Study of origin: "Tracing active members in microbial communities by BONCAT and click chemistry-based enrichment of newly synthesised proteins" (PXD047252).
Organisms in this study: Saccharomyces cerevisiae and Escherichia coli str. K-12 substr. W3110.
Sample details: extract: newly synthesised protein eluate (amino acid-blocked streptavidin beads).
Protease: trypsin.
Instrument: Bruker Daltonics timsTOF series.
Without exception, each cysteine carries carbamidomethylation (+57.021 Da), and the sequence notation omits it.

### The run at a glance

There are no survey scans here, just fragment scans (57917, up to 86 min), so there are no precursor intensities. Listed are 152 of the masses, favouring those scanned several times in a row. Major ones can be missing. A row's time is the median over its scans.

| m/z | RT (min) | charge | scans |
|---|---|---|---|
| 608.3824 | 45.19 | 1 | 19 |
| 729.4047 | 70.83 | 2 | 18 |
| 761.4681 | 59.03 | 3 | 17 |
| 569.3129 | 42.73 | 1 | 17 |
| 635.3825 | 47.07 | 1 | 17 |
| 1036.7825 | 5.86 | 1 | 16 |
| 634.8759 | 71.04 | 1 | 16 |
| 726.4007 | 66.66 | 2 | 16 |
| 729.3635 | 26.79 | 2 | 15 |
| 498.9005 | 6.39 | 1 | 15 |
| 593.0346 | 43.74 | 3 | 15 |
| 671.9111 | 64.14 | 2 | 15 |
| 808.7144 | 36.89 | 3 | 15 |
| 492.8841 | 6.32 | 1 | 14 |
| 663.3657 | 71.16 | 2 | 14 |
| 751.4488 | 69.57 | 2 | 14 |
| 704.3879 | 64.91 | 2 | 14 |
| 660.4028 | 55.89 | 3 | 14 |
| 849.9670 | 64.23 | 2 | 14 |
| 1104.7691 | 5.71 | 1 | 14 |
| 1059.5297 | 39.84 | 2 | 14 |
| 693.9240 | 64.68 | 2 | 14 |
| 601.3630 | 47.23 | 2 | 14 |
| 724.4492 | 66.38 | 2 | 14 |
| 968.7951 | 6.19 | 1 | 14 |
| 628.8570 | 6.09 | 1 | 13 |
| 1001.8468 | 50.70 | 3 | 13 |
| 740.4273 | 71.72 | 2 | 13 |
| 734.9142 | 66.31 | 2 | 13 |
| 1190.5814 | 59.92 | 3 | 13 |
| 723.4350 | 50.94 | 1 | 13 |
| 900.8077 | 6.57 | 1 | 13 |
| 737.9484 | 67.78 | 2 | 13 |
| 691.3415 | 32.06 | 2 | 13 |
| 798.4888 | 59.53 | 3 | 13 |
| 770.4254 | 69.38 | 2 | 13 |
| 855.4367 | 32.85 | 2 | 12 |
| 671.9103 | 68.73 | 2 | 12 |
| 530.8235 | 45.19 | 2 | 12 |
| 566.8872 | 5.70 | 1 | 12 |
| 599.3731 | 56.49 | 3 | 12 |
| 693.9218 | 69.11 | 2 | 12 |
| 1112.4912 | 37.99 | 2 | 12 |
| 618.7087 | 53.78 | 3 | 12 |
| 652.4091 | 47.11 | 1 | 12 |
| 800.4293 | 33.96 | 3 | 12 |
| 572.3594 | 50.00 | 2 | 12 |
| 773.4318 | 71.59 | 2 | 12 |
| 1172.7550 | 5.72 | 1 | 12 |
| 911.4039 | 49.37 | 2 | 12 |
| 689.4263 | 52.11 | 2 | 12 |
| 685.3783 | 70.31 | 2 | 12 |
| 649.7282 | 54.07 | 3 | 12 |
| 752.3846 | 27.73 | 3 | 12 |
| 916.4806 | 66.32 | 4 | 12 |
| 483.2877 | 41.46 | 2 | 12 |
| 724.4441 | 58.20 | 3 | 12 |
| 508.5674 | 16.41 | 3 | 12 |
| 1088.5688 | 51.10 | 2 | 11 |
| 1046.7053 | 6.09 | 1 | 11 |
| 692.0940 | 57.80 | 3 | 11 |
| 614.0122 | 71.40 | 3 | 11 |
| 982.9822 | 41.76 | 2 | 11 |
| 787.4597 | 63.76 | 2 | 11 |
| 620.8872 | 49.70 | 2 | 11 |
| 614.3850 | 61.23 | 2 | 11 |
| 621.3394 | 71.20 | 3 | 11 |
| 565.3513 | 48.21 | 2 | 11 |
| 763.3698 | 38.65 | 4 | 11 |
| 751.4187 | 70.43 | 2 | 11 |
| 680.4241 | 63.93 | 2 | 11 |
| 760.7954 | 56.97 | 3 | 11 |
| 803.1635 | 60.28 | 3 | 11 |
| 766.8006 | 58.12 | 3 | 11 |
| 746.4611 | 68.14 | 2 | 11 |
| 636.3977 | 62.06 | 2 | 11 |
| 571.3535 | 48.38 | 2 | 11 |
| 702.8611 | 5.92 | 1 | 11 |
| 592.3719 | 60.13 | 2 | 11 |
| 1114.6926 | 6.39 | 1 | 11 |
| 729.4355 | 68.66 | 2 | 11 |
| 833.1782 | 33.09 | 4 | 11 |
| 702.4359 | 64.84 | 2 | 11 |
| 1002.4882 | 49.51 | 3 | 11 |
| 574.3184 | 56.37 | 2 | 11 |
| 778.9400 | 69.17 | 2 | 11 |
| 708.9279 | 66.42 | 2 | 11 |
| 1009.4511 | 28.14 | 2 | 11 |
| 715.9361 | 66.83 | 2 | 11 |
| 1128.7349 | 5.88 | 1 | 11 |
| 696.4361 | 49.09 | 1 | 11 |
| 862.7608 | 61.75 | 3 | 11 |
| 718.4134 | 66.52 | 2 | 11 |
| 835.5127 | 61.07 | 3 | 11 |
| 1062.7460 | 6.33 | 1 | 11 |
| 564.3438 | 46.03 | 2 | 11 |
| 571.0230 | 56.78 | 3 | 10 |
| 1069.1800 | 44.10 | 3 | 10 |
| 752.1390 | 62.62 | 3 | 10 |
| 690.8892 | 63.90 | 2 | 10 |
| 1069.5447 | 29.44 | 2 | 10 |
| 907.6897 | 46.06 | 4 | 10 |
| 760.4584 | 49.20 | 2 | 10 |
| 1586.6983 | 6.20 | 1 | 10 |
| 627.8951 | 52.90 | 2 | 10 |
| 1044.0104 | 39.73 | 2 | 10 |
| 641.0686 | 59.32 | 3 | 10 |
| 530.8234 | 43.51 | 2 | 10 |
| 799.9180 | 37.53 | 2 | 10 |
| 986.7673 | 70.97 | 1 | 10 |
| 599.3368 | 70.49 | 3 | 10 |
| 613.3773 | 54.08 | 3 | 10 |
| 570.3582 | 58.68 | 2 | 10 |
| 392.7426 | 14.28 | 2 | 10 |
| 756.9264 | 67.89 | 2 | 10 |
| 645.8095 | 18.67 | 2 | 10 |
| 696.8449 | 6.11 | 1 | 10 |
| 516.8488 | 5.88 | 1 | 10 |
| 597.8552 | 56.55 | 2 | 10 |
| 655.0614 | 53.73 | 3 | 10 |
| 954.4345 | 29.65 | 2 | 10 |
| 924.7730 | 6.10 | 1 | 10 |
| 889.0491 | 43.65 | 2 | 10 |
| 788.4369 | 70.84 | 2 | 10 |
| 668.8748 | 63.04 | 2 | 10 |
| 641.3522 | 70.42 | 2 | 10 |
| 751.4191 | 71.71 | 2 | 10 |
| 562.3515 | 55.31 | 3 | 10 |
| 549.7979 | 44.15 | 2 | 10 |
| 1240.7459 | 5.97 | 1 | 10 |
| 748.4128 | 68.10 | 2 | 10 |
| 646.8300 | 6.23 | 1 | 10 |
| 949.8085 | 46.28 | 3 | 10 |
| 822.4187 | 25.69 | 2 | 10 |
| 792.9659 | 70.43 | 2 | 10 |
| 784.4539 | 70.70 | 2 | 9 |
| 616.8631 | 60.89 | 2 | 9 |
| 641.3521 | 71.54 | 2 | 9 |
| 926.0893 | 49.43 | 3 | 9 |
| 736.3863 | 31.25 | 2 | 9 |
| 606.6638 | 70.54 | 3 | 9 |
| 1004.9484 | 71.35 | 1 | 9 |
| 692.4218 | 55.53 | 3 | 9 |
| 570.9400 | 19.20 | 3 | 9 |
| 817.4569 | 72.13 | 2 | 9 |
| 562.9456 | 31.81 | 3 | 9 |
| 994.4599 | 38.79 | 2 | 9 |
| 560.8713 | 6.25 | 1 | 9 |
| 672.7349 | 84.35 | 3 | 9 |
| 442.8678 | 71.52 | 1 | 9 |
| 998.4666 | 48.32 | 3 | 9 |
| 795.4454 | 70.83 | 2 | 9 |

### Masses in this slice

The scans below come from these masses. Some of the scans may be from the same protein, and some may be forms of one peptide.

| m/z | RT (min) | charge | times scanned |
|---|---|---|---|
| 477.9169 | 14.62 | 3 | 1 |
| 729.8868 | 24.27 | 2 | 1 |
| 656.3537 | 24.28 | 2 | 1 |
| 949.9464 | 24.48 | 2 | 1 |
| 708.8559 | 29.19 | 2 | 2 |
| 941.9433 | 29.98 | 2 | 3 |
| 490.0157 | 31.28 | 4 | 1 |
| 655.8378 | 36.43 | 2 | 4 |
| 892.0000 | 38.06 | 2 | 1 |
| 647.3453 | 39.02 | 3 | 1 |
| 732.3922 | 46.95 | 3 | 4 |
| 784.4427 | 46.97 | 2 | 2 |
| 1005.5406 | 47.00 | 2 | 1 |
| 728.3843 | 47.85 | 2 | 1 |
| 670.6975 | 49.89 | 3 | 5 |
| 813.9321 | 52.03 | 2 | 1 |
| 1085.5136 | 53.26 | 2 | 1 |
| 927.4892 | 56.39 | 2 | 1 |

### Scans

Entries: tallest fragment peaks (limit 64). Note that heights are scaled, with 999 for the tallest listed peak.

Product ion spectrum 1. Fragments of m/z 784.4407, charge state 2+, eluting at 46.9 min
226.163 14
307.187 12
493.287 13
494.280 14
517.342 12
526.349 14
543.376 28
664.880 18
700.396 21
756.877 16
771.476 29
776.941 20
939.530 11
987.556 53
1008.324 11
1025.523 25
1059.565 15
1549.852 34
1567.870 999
Suggested sequence: PAALIDSEIDVLRR
Match probability: 90%
Protein: Trigger factor (tig, P0A851)
Peaks accounted for:
m/z 1567.870: prec
m/z 987.556: y8
m/z 771.476: y6
m/z 543.376: y4
m/z 1025.523: b10
m/z 700.396: y12²⁺
m/z 664.880: y11²⁺
m/z 494.280: y8²⁺
m/z 526.349: y4-NH3

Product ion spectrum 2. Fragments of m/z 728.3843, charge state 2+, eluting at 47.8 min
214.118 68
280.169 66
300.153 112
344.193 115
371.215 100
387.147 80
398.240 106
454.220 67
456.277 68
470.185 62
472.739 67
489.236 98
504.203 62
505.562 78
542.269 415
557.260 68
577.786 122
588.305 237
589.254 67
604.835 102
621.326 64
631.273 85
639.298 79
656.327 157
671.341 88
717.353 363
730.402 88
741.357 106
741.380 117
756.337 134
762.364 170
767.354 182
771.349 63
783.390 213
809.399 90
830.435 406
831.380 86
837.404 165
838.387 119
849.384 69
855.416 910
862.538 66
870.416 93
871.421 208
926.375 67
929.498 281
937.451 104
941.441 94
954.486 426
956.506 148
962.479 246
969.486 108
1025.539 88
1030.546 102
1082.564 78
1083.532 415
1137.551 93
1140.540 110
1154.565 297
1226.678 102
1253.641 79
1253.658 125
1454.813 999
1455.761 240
Suggested sequence: NVALEEQAVEAVLA
Match probability: 99%
Protein: Trigger factor (tig, P0A851)
Peaks accounted for:
m/z 855.416: b8
m/z 954.486: b9
m/z 1083.532: b10
m/z 1154.565: b11
m/z 929.498: y9
m/z 1455.761: prec
m/z 767.354: b7-NH3
m/z 837.404: b8-H2O
m/z 656.327: b6
m/z 838.387: b8-NH3
m/z 300.153: int. AVE
m/z 398.240: b4
m/z 937.451: b9-NH3
m/z 1137.551: b11-NH3
m/z 639.298: b6-NH3
m/z 1253.641: b12
m/z 214.118: b2

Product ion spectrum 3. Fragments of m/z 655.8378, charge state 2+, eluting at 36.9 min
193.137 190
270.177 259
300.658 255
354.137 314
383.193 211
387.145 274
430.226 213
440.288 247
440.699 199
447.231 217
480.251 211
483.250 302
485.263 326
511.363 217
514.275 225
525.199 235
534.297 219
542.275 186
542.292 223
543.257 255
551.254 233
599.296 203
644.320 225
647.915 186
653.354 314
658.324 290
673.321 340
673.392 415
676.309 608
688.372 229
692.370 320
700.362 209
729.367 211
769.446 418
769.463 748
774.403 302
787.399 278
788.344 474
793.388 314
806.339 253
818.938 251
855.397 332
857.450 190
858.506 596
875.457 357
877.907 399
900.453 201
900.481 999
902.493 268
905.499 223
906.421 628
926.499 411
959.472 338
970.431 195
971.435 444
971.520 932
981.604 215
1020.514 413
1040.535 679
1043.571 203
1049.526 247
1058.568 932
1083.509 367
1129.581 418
Suggested sequence: VKGLIEEMASAY
Match probability: 99%
Protein: Trigger factor (tig, P0A851)
Peaks accounted for:
m/z 900.481: b8
m/z 971.520: b9
m/z 1058.568: b10
m/z 1040.535: b10-H2O
m/z 769.446: b7
m/z 1129.581: b11
m/z 1083.509: y10
m/z 485.263: int. LIEE
m/z 511.363: b5

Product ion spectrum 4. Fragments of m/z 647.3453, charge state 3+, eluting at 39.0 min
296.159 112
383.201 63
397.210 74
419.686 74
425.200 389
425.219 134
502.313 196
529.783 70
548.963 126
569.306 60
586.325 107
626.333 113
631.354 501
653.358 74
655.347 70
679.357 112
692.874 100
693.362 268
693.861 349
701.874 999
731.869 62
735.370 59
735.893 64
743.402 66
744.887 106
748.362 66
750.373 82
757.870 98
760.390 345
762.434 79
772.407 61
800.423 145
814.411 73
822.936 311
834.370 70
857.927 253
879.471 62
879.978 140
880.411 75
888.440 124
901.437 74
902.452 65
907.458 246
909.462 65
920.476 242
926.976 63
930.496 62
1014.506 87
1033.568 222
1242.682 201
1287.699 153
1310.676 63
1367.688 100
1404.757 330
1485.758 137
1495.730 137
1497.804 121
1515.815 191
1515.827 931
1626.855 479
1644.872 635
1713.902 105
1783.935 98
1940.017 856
Suggested sequence: [-17.0265]-QALELPRELFEEQAKR
Match probability: 99%
Protein: Trigger factor (tig, P0A851)
Peaks accounted for:
m/z 701.874: y11²⁺
m/z 1515.827: y12
m/z 1940.017: prec
m/z 1644.872: y13
m/z 631.354: y5
m/z 1626.855: y13-H2O
m/z 425.200: b4
m/z 693.861: y11-NH3²⁺ iso1
m/z 760.390: y6
m/z 822.936: y13²⁺
m/z 693.362: y11-NH3²⁺
m/z 907.458: y7
m/z 920.476: b8
m/z 1033.568: b9
m/z 502.313: y4
m/z 1287.699: y10-H2O
m/z 548.963: y13³⁺
m/z 1497.804: y12-H2O
m/z 296.159: b3
m/z 692.874: y11-H2O²⁺
m/z 653.358: y10²⁺
m/z 397.210: a4
m/z 814.411: y13-NH3²⁺
m/z 655.347: b11²⁺
m/z 383.201: int. PRE
m/z 879.471: y14²⁺

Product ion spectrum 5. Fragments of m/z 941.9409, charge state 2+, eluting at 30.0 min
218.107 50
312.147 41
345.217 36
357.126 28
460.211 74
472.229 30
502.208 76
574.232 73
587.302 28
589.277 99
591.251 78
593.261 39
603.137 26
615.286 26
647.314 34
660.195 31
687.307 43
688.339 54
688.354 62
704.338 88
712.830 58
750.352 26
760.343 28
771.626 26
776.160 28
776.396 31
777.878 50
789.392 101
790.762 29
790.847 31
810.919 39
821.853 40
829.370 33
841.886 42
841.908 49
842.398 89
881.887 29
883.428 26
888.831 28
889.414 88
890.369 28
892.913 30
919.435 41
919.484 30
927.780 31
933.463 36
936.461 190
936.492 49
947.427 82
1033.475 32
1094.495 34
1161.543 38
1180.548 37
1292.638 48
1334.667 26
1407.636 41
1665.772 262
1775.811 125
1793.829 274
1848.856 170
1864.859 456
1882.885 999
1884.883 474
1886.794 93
Suggested sequence: VTEKETTFNELMNQQA
Match probability: 99%
Protein: Trigger factor (tig, P0A851)
Peaks accounted for:
m/z 1882.885: prec
m/z 1793.829: b15
m/z 1665.772: b14
m/z 936.461: b8
m/z 1775.811: b15-H2O
m/z 789.392: b7
m/z 704.338: y6
m/z 947.427: y8
m/z 591.251: y5
m/z 502.208: int. MNQQ
m/z 460.211: y4
m/z 574.232: y5-NH3
m/z 688.354: b6
m/z 1292.638: b11
m/z 687.307: y6-NH3
m/z 841.886: y14²⁺
m/z 919.435: b8-NH3
m/z 1407.636: y12-H2O
m/z 1161.543: b10-H2O
m/z 1094.495: y9
m/z 1033.475: b9-NH3
m/z 587.302: b5

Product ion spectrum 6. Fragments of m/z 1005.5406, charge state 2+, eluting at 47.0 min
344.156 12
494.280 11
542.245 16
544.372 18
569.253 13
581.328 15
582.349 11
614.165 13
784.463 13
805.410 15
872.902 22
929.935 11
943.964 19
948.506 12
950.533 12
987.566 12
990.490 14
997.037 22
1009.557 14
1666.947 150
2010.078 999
Suggested sequence: DIDVPAALIDSEIDVLRR
Match probability: 60%
Alternatives: another sequence or form, probability 40%
Protein: Trigger factor (tig, P0A851), if the peptide is right
Peaks accounted for:
m/z 2010.078: prec
m/z 1666.947: y15
m/z 997.037: prec-NH3²⁺
m/z 987.566: y8

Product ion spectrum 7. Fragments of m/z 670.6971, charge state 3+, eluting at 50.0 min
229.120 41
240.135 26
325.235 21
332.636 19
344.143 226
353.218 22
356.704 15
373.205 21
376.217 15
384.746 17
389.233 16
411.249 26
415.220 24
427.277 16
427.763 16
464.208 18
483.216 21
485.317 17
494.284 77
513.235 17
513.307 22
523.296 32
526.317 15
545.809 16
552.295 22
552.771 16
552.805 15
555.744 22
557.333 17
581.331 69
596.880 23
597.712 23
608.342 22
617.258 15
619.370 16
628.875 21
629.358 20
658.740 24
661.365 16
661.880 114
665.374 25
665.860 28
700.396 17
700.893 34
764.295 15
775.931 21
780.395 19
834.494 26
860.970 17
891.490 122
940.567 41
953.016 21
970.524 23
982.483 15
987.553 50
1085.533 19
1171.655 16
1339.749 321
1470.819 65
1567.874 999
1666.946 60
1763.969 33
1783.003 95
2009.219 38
Against scan 1, this peptide measures about 442.20 Da heavier. Recurring here: scan 1's y8, y8²⁺ and y12²⁺.
Suggested sequence: DIDVPAALIDSEIDVLRR
Match probability: 90%
Protein: Trigger factor (tig, P0A851)
Peaks accounted for:
m/z 1567.874: y14
m/z 344.143: b3
m/z 891.490: y16²⁺
m/z 494.284: y8²⁺
m/z 581.331: int. PAALID
m/z 1470.819: y13
m/z 1666.946: y15
m/z 987.553: y8
m/z 229.120: b2
m/z 1763.969: y16-H2O
m/z 240.135: int. PAA
m/z 970.524: y8-NH3
m/z 353.218: int. PAAL
m/z 608.342: y10²⁺
m/z 775.931: y14-NH3²⁺
m/z 700.396: y12²⁺
m/z 427.277: y3-NH3

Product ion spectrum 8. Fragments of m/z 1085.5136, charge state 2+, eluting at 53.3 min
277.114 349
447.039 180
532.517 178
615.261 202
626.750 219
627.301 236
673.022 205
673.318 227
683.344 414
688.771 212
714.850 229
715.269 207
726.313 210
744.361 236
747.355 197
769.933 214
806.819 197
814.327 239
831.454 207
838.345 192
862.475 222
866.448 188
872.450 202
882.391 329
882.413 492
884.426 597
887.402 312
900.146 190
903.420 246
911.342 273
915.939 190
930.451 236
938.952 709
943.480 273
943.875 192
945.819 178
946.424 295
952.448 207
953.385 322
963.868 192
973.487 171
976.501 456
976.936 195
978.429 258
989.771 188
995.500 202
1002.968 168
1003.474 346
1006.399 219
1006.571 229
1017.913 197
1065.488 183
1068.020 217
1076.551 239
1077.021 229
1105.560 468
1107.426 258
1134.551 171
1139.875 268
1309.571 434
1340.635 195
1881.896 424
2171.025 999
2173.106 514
Suggested sequence: GLIEEMASAYEDPKEVIEF
Match probability: 55%
Alternatives: another sequence or form, probability 45%
Protein: Trigger factor (tig, P0A851), if the peptide is right
Peaks accounted for:
m/z 884.426: b9-H2O
m/z 1105.560: y9
m/z 976.501: y8
m/z 1309.571: b12
m/z 277.114: y2-H2O
m/z 1003.474: b18²⁺ iso1
m/z 744.361: b7
m/z 1077.021: prec-NH3²⁺
m/z 673.318: b6
m/z 1065.488: b10
m/z 1002.968: b18²⁺

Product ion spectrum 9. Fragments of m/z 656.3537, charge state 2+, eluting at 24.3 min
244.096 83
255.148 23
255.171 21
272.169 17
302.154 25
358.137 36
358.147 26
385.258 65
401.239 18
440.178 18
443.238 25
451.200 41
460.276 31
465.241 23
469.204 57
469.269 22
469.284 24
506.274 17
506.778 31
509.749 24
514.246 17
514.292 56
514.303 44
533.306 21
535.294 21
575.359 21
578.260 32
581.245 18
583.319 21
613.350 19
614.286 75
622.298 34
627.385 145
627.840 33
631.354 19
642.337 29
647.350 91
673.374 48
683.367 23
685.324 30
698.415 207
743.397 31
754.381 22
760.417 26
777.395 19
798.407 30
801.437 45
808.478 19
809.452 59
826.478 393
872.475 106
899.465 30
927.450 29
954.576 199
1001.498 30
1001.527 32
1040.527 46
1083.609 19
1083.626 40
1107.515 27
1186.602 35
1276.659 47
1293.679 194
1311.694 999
Suggested sequence: GGNEKQALELPR
Match probability: 99%
Protein: Trigger factor (tig, P0A851)
Peaks accounted for:
m/z 1311.694: prec
m/z 826.478: y7
m/z 698.415: y6
m/z 954.576: y8
m/z 627.385: y5
m/z 647.350: prec-H2O²⁺
m/z 614.286: b6
m/z 385.258: y3
m/z 809.452: y7-NH3
m/z 469.204: b5-NH3
m/z 1040.527: b10
m/z 514.303: y4
m/z 358.137: b4
m/z 627.840: y11²⁺
m/z 798.407: b8
m/z 685.324: b7
m/z 927.450: b9
m/z 469.284: y8-NH3²⁺
m/z 255.148: y2-NH3
m/z 533.306: y9-H2O²⁺
m/z 808.478: y7-H2O
m/z 1083.609: y9
m/z 272.169: y2

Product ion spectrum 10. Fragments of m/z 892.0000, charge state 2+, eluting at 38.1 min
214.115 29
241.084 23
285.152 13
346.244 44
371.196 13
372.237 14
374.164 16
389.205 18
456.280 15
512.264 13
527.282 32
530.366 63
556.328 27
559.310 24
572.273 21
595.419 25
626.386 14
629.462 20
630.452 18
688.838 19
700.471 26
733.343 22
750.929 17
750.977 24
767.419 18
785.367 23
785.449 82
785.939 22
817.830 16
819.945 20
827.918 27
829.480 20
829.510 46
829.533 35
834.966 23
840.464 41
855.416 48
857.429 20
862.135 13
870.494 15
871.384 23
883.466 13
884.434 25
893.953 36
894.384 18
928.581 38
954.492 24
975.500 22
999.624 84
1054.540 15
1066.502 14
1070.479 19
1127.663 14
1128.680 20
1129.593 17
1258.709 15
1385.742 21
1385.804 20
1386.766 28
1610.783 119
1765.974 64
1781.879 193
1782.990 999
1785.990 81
Relative to scan 2, this peptide measures about 327.23 Da heavier. Recurring here: that scan's b2, b8 and b9.
Suggested sequence: NVALEEQAVEAVLAKAK
Match probability: 99%
Protein: Trigger factor (tig, P0A851)
Peaks accounted for:
m/z 1782.990: prec
m/z 999.624: y10
m/z 785.449: y15²⁺
m/z 530.366: y5
m/z 855.416: b8
m/z 829.510: y8
m/z 346.244: y3
m/z 928.581: y9
m/z 527.282: b5
m/z 214.115: b2
m/z 700.471: y7
m/z 954.492: b9
m/z 834.966: y16²⁺
m/z 1385.742: y13
m/z 456.280: y9-NH3²⁺
m/z 1066.502: b10-NH3
m/z 1127.663: y11
m/z 285.152: b3

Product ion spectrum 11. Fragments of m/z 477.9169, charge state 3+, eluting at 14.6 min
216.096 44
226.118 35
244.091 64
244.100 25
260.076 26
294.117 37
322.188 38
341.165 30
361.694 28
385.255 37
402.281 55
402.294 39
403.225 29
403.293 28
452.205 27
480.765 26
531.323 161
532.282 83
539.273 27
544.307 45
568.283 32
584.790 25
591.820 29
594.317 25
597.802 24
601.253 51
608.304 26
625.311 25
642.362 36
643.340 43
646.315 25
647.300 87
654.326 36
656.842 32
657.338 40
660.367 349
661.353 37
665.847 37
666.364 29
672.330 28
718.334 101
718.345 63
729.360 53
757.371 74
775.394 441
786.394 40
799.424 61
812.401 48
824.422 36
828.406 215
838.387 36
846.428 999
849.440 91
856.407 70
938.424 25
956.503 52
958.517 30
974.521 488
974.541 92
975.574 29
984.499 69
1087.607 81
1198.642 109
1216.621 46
Suggested sequence: TNELKADEERVK
Match probability: 99%
Protein: Trigger factor (tig, P0A851)
Peaks accounted for:
m/z 846.428: y7
m/z 974.521: y8
m/z 775.394: y6
m/z 660.367: y5
m/z 531.323: y4
m/z 1198.642: y10-H2O
m/z 1087.607: y9
m/z 244.091: int. NE
m/z 402.281: y3
m/z 956.503: y8-H2O
m/z 544.307: y9²⁺
m/z 216.096: b2
m/z 643.340: y5-NH3
m/z 657.338: y11-NH3²⁺
m/z 385.255: y3-NH3
m/z 665.847: y11²⁺
m/z 656.842: y11-H2O²⁺

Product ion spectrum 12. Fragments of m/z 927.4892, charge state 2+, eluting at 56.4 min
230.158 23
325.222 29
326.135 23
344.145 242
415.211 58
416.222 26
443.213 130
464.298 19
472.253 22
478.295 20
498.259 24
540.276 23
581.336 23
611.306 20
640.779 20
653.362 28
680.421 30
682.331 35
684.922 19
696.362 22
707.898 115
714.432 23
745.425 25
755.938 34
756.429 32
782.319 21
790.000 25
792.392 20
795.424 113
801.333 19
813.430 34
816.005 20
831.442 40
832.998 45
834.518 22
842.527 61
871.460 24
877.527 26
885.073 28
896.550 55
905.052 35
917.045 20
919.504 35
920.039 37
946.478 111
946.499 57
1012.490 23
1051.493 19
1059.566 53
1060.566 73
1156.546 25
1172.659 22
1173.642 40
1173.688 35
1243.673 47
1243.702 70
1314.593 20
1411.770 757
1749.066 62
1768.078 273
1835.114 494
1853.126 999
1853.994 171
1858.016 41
Compared with scan 7, the neutral mass is about 156.11 Da lighter. Recurring here: that scan's b3. Shifted by that mass, divided by the ion's charge: scan 7's y8 to 831.442 (y7 here), y14 to 1411.770 (y13 here), y16²⁺ to 813.430 (y15²⁺ here).
Suggested sequence: DIDVPAALIDSEIDVLR
Match probability: 99%
Protein: Trigger factor (tig, P0A851)
Peaks accounted for:
m/z 1411.770: y13
m/z 344.145: b3
m/z 1853.994: prec
m/z 443.213: b4
m/z 795.424: b8
m/z 946.478: y8
m/z 1243.702: y11
m/z 1059.566: y9
m/z 831.442: y7
m/z 682.331: b7
m/z 755.938: y14²⁺
m/z 813.430: y15²⁺
m/z 326.135: b3-H2O
m/z 540.276: b5
m/z 1172.659: y10
m/z 611.306: b6

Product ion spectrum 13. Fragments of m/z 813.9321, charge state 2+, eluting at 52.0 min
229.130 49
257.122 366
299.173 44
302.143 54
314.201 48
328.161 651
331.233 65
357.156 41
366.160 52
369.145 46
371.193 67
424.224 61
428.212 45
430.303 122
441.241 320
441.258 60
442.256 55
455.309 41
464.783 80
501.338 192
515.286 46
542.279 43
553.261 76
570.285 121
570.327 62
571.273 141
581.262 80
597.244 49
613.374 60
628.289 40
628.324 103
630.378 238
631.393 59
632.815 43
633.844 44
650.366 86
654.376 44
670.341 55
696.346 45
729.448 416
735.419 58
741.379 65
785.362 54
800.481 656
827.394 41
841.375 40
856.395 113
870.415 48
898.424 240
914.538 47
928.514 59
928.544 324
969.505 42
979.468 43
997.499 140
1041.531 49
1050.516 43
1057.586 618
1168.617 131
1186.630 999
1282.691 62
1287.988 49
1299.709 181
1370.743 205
Suggested sequence: [+43.0058]-NVALEEQAVEAVLAK
Match probability: 85%
Alternatives: another sequence or form, probability 15%
Protein: Trigger factor (tig, P0A851)
Peaks accounted for:
m/z 1186.630: y11
m/z 800.481: y8
m/z 328.161: b3
m/z 1057.586: y10
m/z 729.448: y7
m/z 257.122: b2
m/z 928.544: y9
m/z 441.241: b4
m/z 898.424: b8
m/z 630.378: y6
m/z 1370.743: y13
m/z 501.338: y5
m/z 1299.709: y12
m/z 997.499: b9
m/z 1168.617: y11-H2O
m/z 430.303: y4
m/z 570.285: b5
m/z 650.366: y12²⁺
m/z 464.783: y9²⁺
m/z 553.261: b5-NH3
m/z 371.193: int. AVEA
m/z 331.233: y3
m/z 1282.691: y12-NH3
m/z 424.224: b4-NH3
m/z 735.419: y14²⁺
m/z 229.130: a2
m/z 314.201: y3-NH3
m/z 428.212: int. EQAV
m/z 299.173: int. QAV
m/z 979.468: b9-H2O
m/z 827.394: b7

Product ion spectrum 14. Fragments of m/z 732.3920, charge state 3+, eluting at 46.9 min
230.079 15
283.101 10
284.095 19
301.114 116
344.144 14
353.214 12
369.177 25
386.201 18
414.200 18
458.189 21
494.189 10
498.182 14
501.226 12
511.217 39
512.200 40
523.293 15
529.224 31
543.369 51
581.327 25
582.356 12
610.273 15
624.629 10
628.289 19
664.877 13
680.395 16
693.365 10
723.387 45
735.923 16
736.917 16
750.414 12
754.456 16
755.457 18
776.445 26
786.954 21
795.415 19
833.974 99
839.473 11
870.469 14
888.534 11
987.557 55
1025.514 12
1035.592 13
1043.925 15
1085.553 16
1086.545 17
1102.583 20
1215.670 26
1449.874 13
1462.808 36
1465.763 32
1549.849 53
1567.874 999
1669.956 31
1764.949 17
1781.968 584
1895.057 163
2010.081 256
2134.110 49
Relative to scan 7, the neutral mass is about 185.08 Da heavier. Recurring here: that scan's y8 and y14. Shifted by that mass: that scan's b2 to 414.200 (b4 here), b3 to 529.224 (b5 here).
Suggested sequence: ANDIDVPAALIDSEIDVLRR
Match probability: 99%
Protein: Trigger factor (tig, P0A851)
Peaks accounted for:
m/z 1567.874: y14
m/z 1781.968: y16
m/z 2010.081: y18
m/z 1895.057: y17
m/z 301.114: b3
m/z 833.974: y15²⁺
m/z 987.557: y8
m/z 1549.849: y14-H2O
m/z 543.369: y4
m/z 512.200: b5-NH3
m/z 511.217: b5-H2O
m/z 529.224: b5
m/z 1215.670: y10
m/z 581.327: int. PAALID
m/z 458.189: int. NDID
m/z 1102.583: y9
m/z 628.289: b6
m/z 414.200: b4
m/z 386.201: a4
m/z 1764.949: y16-NH3
m/z 735.923: y13²⁺
m/z 754.456: y6-NH3
m/z 1085.553: y9-NH3
m/z 610.273: b6-H2O
m/z 230.079: int. ND
m/z 344.144: int. DID
m/z 664.877: y11²⁺
m/z 501.226: a5
m/z 283.101: b3-H2O

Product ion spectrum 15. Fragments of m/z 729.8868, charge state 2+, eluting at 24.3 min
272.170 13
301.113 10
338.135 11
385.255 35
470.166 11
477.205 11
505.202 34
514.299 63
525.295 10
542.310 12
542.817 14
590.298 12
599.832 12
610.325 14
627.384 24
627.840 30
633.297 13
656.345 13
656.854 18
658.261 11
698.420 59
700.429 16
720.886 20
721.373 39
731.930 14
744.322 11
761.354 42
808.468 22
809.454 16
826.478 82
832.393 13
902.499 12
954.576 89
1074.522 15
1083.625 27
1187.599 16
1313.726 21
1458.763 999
Compared with scan 9, this peptide measures about 147.07 Da heavier. Shared peaks include that scan's y3, y4, y5, y6, y7, y8, y9 and y11²⁺. Shifted by that mass: that scan's b4 to 505.202 (b5 here), b6 to 761.354 (b7 here), b7 to 832.393 (b8 here), b9 to 1074.522 (b10 here), b10 to 1187.599 (b11 here).
Suggested sequence: FGGNEKQALELPR
Match probability: 99%
Protein: Trigger factor (tig, P0A851)
Peaks accounted for:
m/z 1458.763: prec
m/z 954.576: y8
m/z 826.478: y7
m/z 514.299: y4
m/z 698.420: y6
m/z 761.354: b7
m/z 721.373: prec-NH3²⁺
m/z 385.255: y3
m/z 505.202: b5
m/z 627.840: y11²⁺
m/z 1083.625: y9
m/z 627.384: y5
m/z 808.468: y7-H2O
m/z 720.886: prec-H2O²⁺
m/z 1187.599: b11
m/z 809.454: y7-NH3
m/z 1074.522: b10
m/z 272.170: y2
m/z 633.297: b6
m/z 656.345: y12²⁺
m/z 832.393: b8
m/z 542.310: y9²⁺
m/z 744.322: b7-NH3
m/z 477.205: a5
m/z 301.113: int. GNE

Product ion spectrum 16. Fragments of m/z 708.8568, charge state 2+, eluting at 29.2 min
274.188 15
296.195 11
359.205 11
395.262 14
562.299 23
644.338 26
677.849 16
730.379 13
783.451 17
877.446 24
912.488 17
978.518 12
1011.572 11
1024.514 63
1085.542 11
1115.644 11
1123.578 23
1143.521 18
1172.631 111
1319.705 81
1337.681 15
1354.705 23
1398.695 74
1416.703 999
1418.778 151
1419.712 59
Suggested sequence: EDGSVEGLRAEVR
Match probability: 90%
Protein: Trigger factor (tig, P0A851)
Peaks accounted for:
m/z 1416.703: prec
m/z 1172.631: y11
m/z 644.338: y12²⁺
m/z 1143.521: b11
m/z 912.488: y8-NH3
m/z 783.451: y7-NH3
m/z 274.188: y2
m/z 1011.572: y9-NH3

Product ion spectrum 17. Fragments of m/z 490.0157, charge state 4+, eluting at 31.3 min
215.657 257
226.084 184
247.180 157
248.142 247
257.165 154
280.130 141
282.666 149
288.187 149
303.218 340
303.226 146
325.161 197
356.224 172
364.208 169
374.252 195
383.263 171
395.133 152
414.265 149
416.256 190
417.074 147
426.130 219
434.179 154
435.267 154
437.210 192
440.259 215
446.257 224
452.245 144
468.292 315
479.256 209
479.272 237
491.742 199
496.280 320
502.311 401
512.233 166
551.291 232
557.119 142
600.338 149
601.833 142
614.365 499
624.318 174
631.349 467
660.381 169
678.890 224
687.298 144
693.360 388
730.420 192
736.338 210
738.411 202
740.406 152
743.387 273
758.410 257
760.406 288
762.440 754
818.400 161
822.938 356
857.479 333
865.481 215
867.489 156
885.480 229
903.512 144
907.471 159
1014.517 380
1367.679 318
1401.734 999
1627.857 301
Against scan 4, this peptide measures about 17.02 Da heavier. Shared peaks include scan 4's y4, y5, y6, y7 and y13²⁺.
Suggested sequence: QALELPRELFEEQAKR
Match probability: 99%
Protein: Trigger factor (tig, P0A851)
Peaks accounted for:
m/z 631.349: y5
m/z 502.311: y4
m/z 693.360: y11-NH3²⁺
m/z 822.938: y13²⁺
m/z 303.218: y2
m/z 1627.857: y13-NH3
m/z 760.406: y6
m/z 758.410: y12²⁺
m/z 374.252: y3
m/z 907.471: y7

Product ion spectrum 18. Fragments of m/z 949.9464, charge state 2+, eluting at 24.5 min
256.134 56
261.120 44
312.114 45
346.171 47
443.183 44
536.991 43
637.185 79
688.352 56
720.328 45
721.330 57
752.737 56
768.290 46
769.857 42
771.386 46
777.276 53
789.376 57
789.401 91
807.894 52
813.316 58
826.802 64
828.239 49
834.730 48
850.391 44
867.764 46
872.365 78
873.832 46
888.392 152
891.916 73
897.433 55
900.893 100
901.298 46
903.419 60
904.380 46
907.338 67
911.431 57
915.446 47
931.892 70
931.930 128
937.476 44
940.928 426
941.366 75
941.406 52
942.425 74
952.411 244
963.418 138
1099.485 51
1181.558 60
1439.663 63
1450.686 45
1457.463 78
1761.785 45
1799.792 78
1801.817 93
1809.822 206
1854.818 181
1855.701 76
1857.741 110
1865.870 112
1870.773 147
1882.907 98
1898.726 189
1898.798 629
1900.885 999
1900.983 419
Relative to scan 5, this peptide measures about 16.01 Da heavier. Shared peaks include scan 5's b6 and b7. Shifted by that mass: scan 5's b15 to 1809.822, y8 to 963.418.
Suggested sequence: VTEKETTFNELM[+15.9949]NQQA
Match probability: 99%
Protein: Trigger factor (tig, P0A851)
Peaks accounted for:
m/z 940.928: prec-H2O²⁺
m/z 1809.822: b15
m/z 963.418: y8
m/z 789.401: b7
m/z 1799.792: y15
m/z 1439.663: b12
m/z 688.352: b6
m/z 346.171: y3
m/z 771.386: b7-H2O
m/z 720.328: y6
m/z 443.183: y4-NH3

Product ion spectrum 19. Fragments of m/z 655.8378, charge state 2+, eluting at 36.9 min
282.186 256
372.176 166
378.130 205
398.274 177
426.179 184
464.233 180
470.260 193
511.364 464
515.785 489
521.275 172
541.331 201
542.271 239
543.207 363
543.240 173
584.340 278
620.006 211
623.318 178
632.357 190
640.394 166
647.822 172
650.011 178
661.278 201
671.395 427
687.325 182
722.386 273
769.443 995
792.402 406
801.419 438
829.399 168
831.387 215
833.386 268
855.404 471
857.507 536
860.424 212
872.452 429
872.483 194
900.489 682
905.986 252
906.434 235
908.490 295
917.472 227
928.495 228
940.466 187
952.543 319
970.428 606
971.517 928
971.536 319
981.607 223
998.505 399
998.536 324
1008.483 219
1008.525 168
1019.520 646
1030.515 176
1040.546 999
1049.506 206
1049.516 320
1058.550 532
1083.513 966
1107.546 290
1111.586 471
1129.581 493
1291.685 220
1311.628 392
The same precursor as scan 3 and at about the same time. Recurring here: scan 3's b5, b7, b8, b9, b10, b11 and y10.
Suggested sequence: VKGLIEEMASAY
Match probability: 99%
Protein: Trigger factor (tig, P0A851)
Peaks accounted for:
m/z 1040.546: b10-H2O
m/z 769.443: b7
m/z 1083.513: y10
m/z 971.517: b9
m/z 900.489: b8
m/z 1058.550: b10
m/z 1129.581: b11
m/z 1111.586: b11-H2O
m/z 511.364: b5
m/z 1008.483: y9-H2O
m/z 872.483: a8
m/z 398.274: b4
m/z 521.275: b10-NH3²⁺
m/z 372.176: int. IEE
m/z 640.394: b6

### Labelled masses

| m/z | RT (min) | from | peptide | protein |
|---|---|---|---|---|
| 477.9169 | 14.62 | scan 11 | TNELKADEERVK | tig |
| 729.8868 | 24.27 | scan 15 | FGGNEKQALELPR | tig |
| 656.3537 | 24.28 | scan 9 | GGNEKQALELPR | tig |
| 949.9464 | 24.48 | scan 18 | VTEKETTFNELM[+15.9949]NQQA | tig |
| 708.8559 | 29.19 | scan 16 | EDGSVEGLRAEVR | tig |
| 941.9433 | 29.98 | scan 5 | VTEKETTFNELMNQQA | tig |
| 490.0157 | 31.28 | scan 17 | QALELPRELFEEQAKR | tig |
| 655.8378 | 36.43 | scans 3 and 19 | VKGLIEEMASAY | tig |
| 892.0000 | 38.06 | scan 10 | NVALEEQAVEAVLAKAK | tig |
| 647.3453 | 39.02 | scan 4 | [-17.0265]-QALELPRELFEEQAKR | tig |
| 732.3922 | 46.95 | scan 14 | ANDIDVPAALIDSEIDVLRR | tig |
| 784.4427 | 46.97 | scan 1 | PAALIDSEIDVLRR | tig |
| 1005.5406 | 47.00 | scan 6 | DIDVPAALIDSEIDVLRR (uncertain) | tig, if the peptide is right |
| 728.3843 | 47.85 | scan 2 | NVALEEQAVEAVLA | tig |
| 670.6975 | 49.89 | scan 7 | DIDVPAALIDSEIDVLRR | tig |
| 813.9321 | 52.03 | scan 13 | [+43.0058]-NVALEEQAVEAVLAK | tig |
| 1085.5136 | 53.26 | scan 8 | GLIEEMASAYEDPKEVIEF (uncertain) | tig, if the peptide is right |
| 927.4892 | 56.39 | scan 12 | DIDVPAALIDSEIDVLR | tig |

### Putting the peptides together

- Scans 1, 2, 3, 4, 5, 7, 9, 10, 11, 12, 13, 14, 15, 16, 17, 18 and 19: 14 peptides of Trigger factor (tig, P0A851). These scans cover residues 259-271, 297-316, 322-343, 357-378 and 400-432 of its 432 residues. Scans 6 and 8 may belong here too.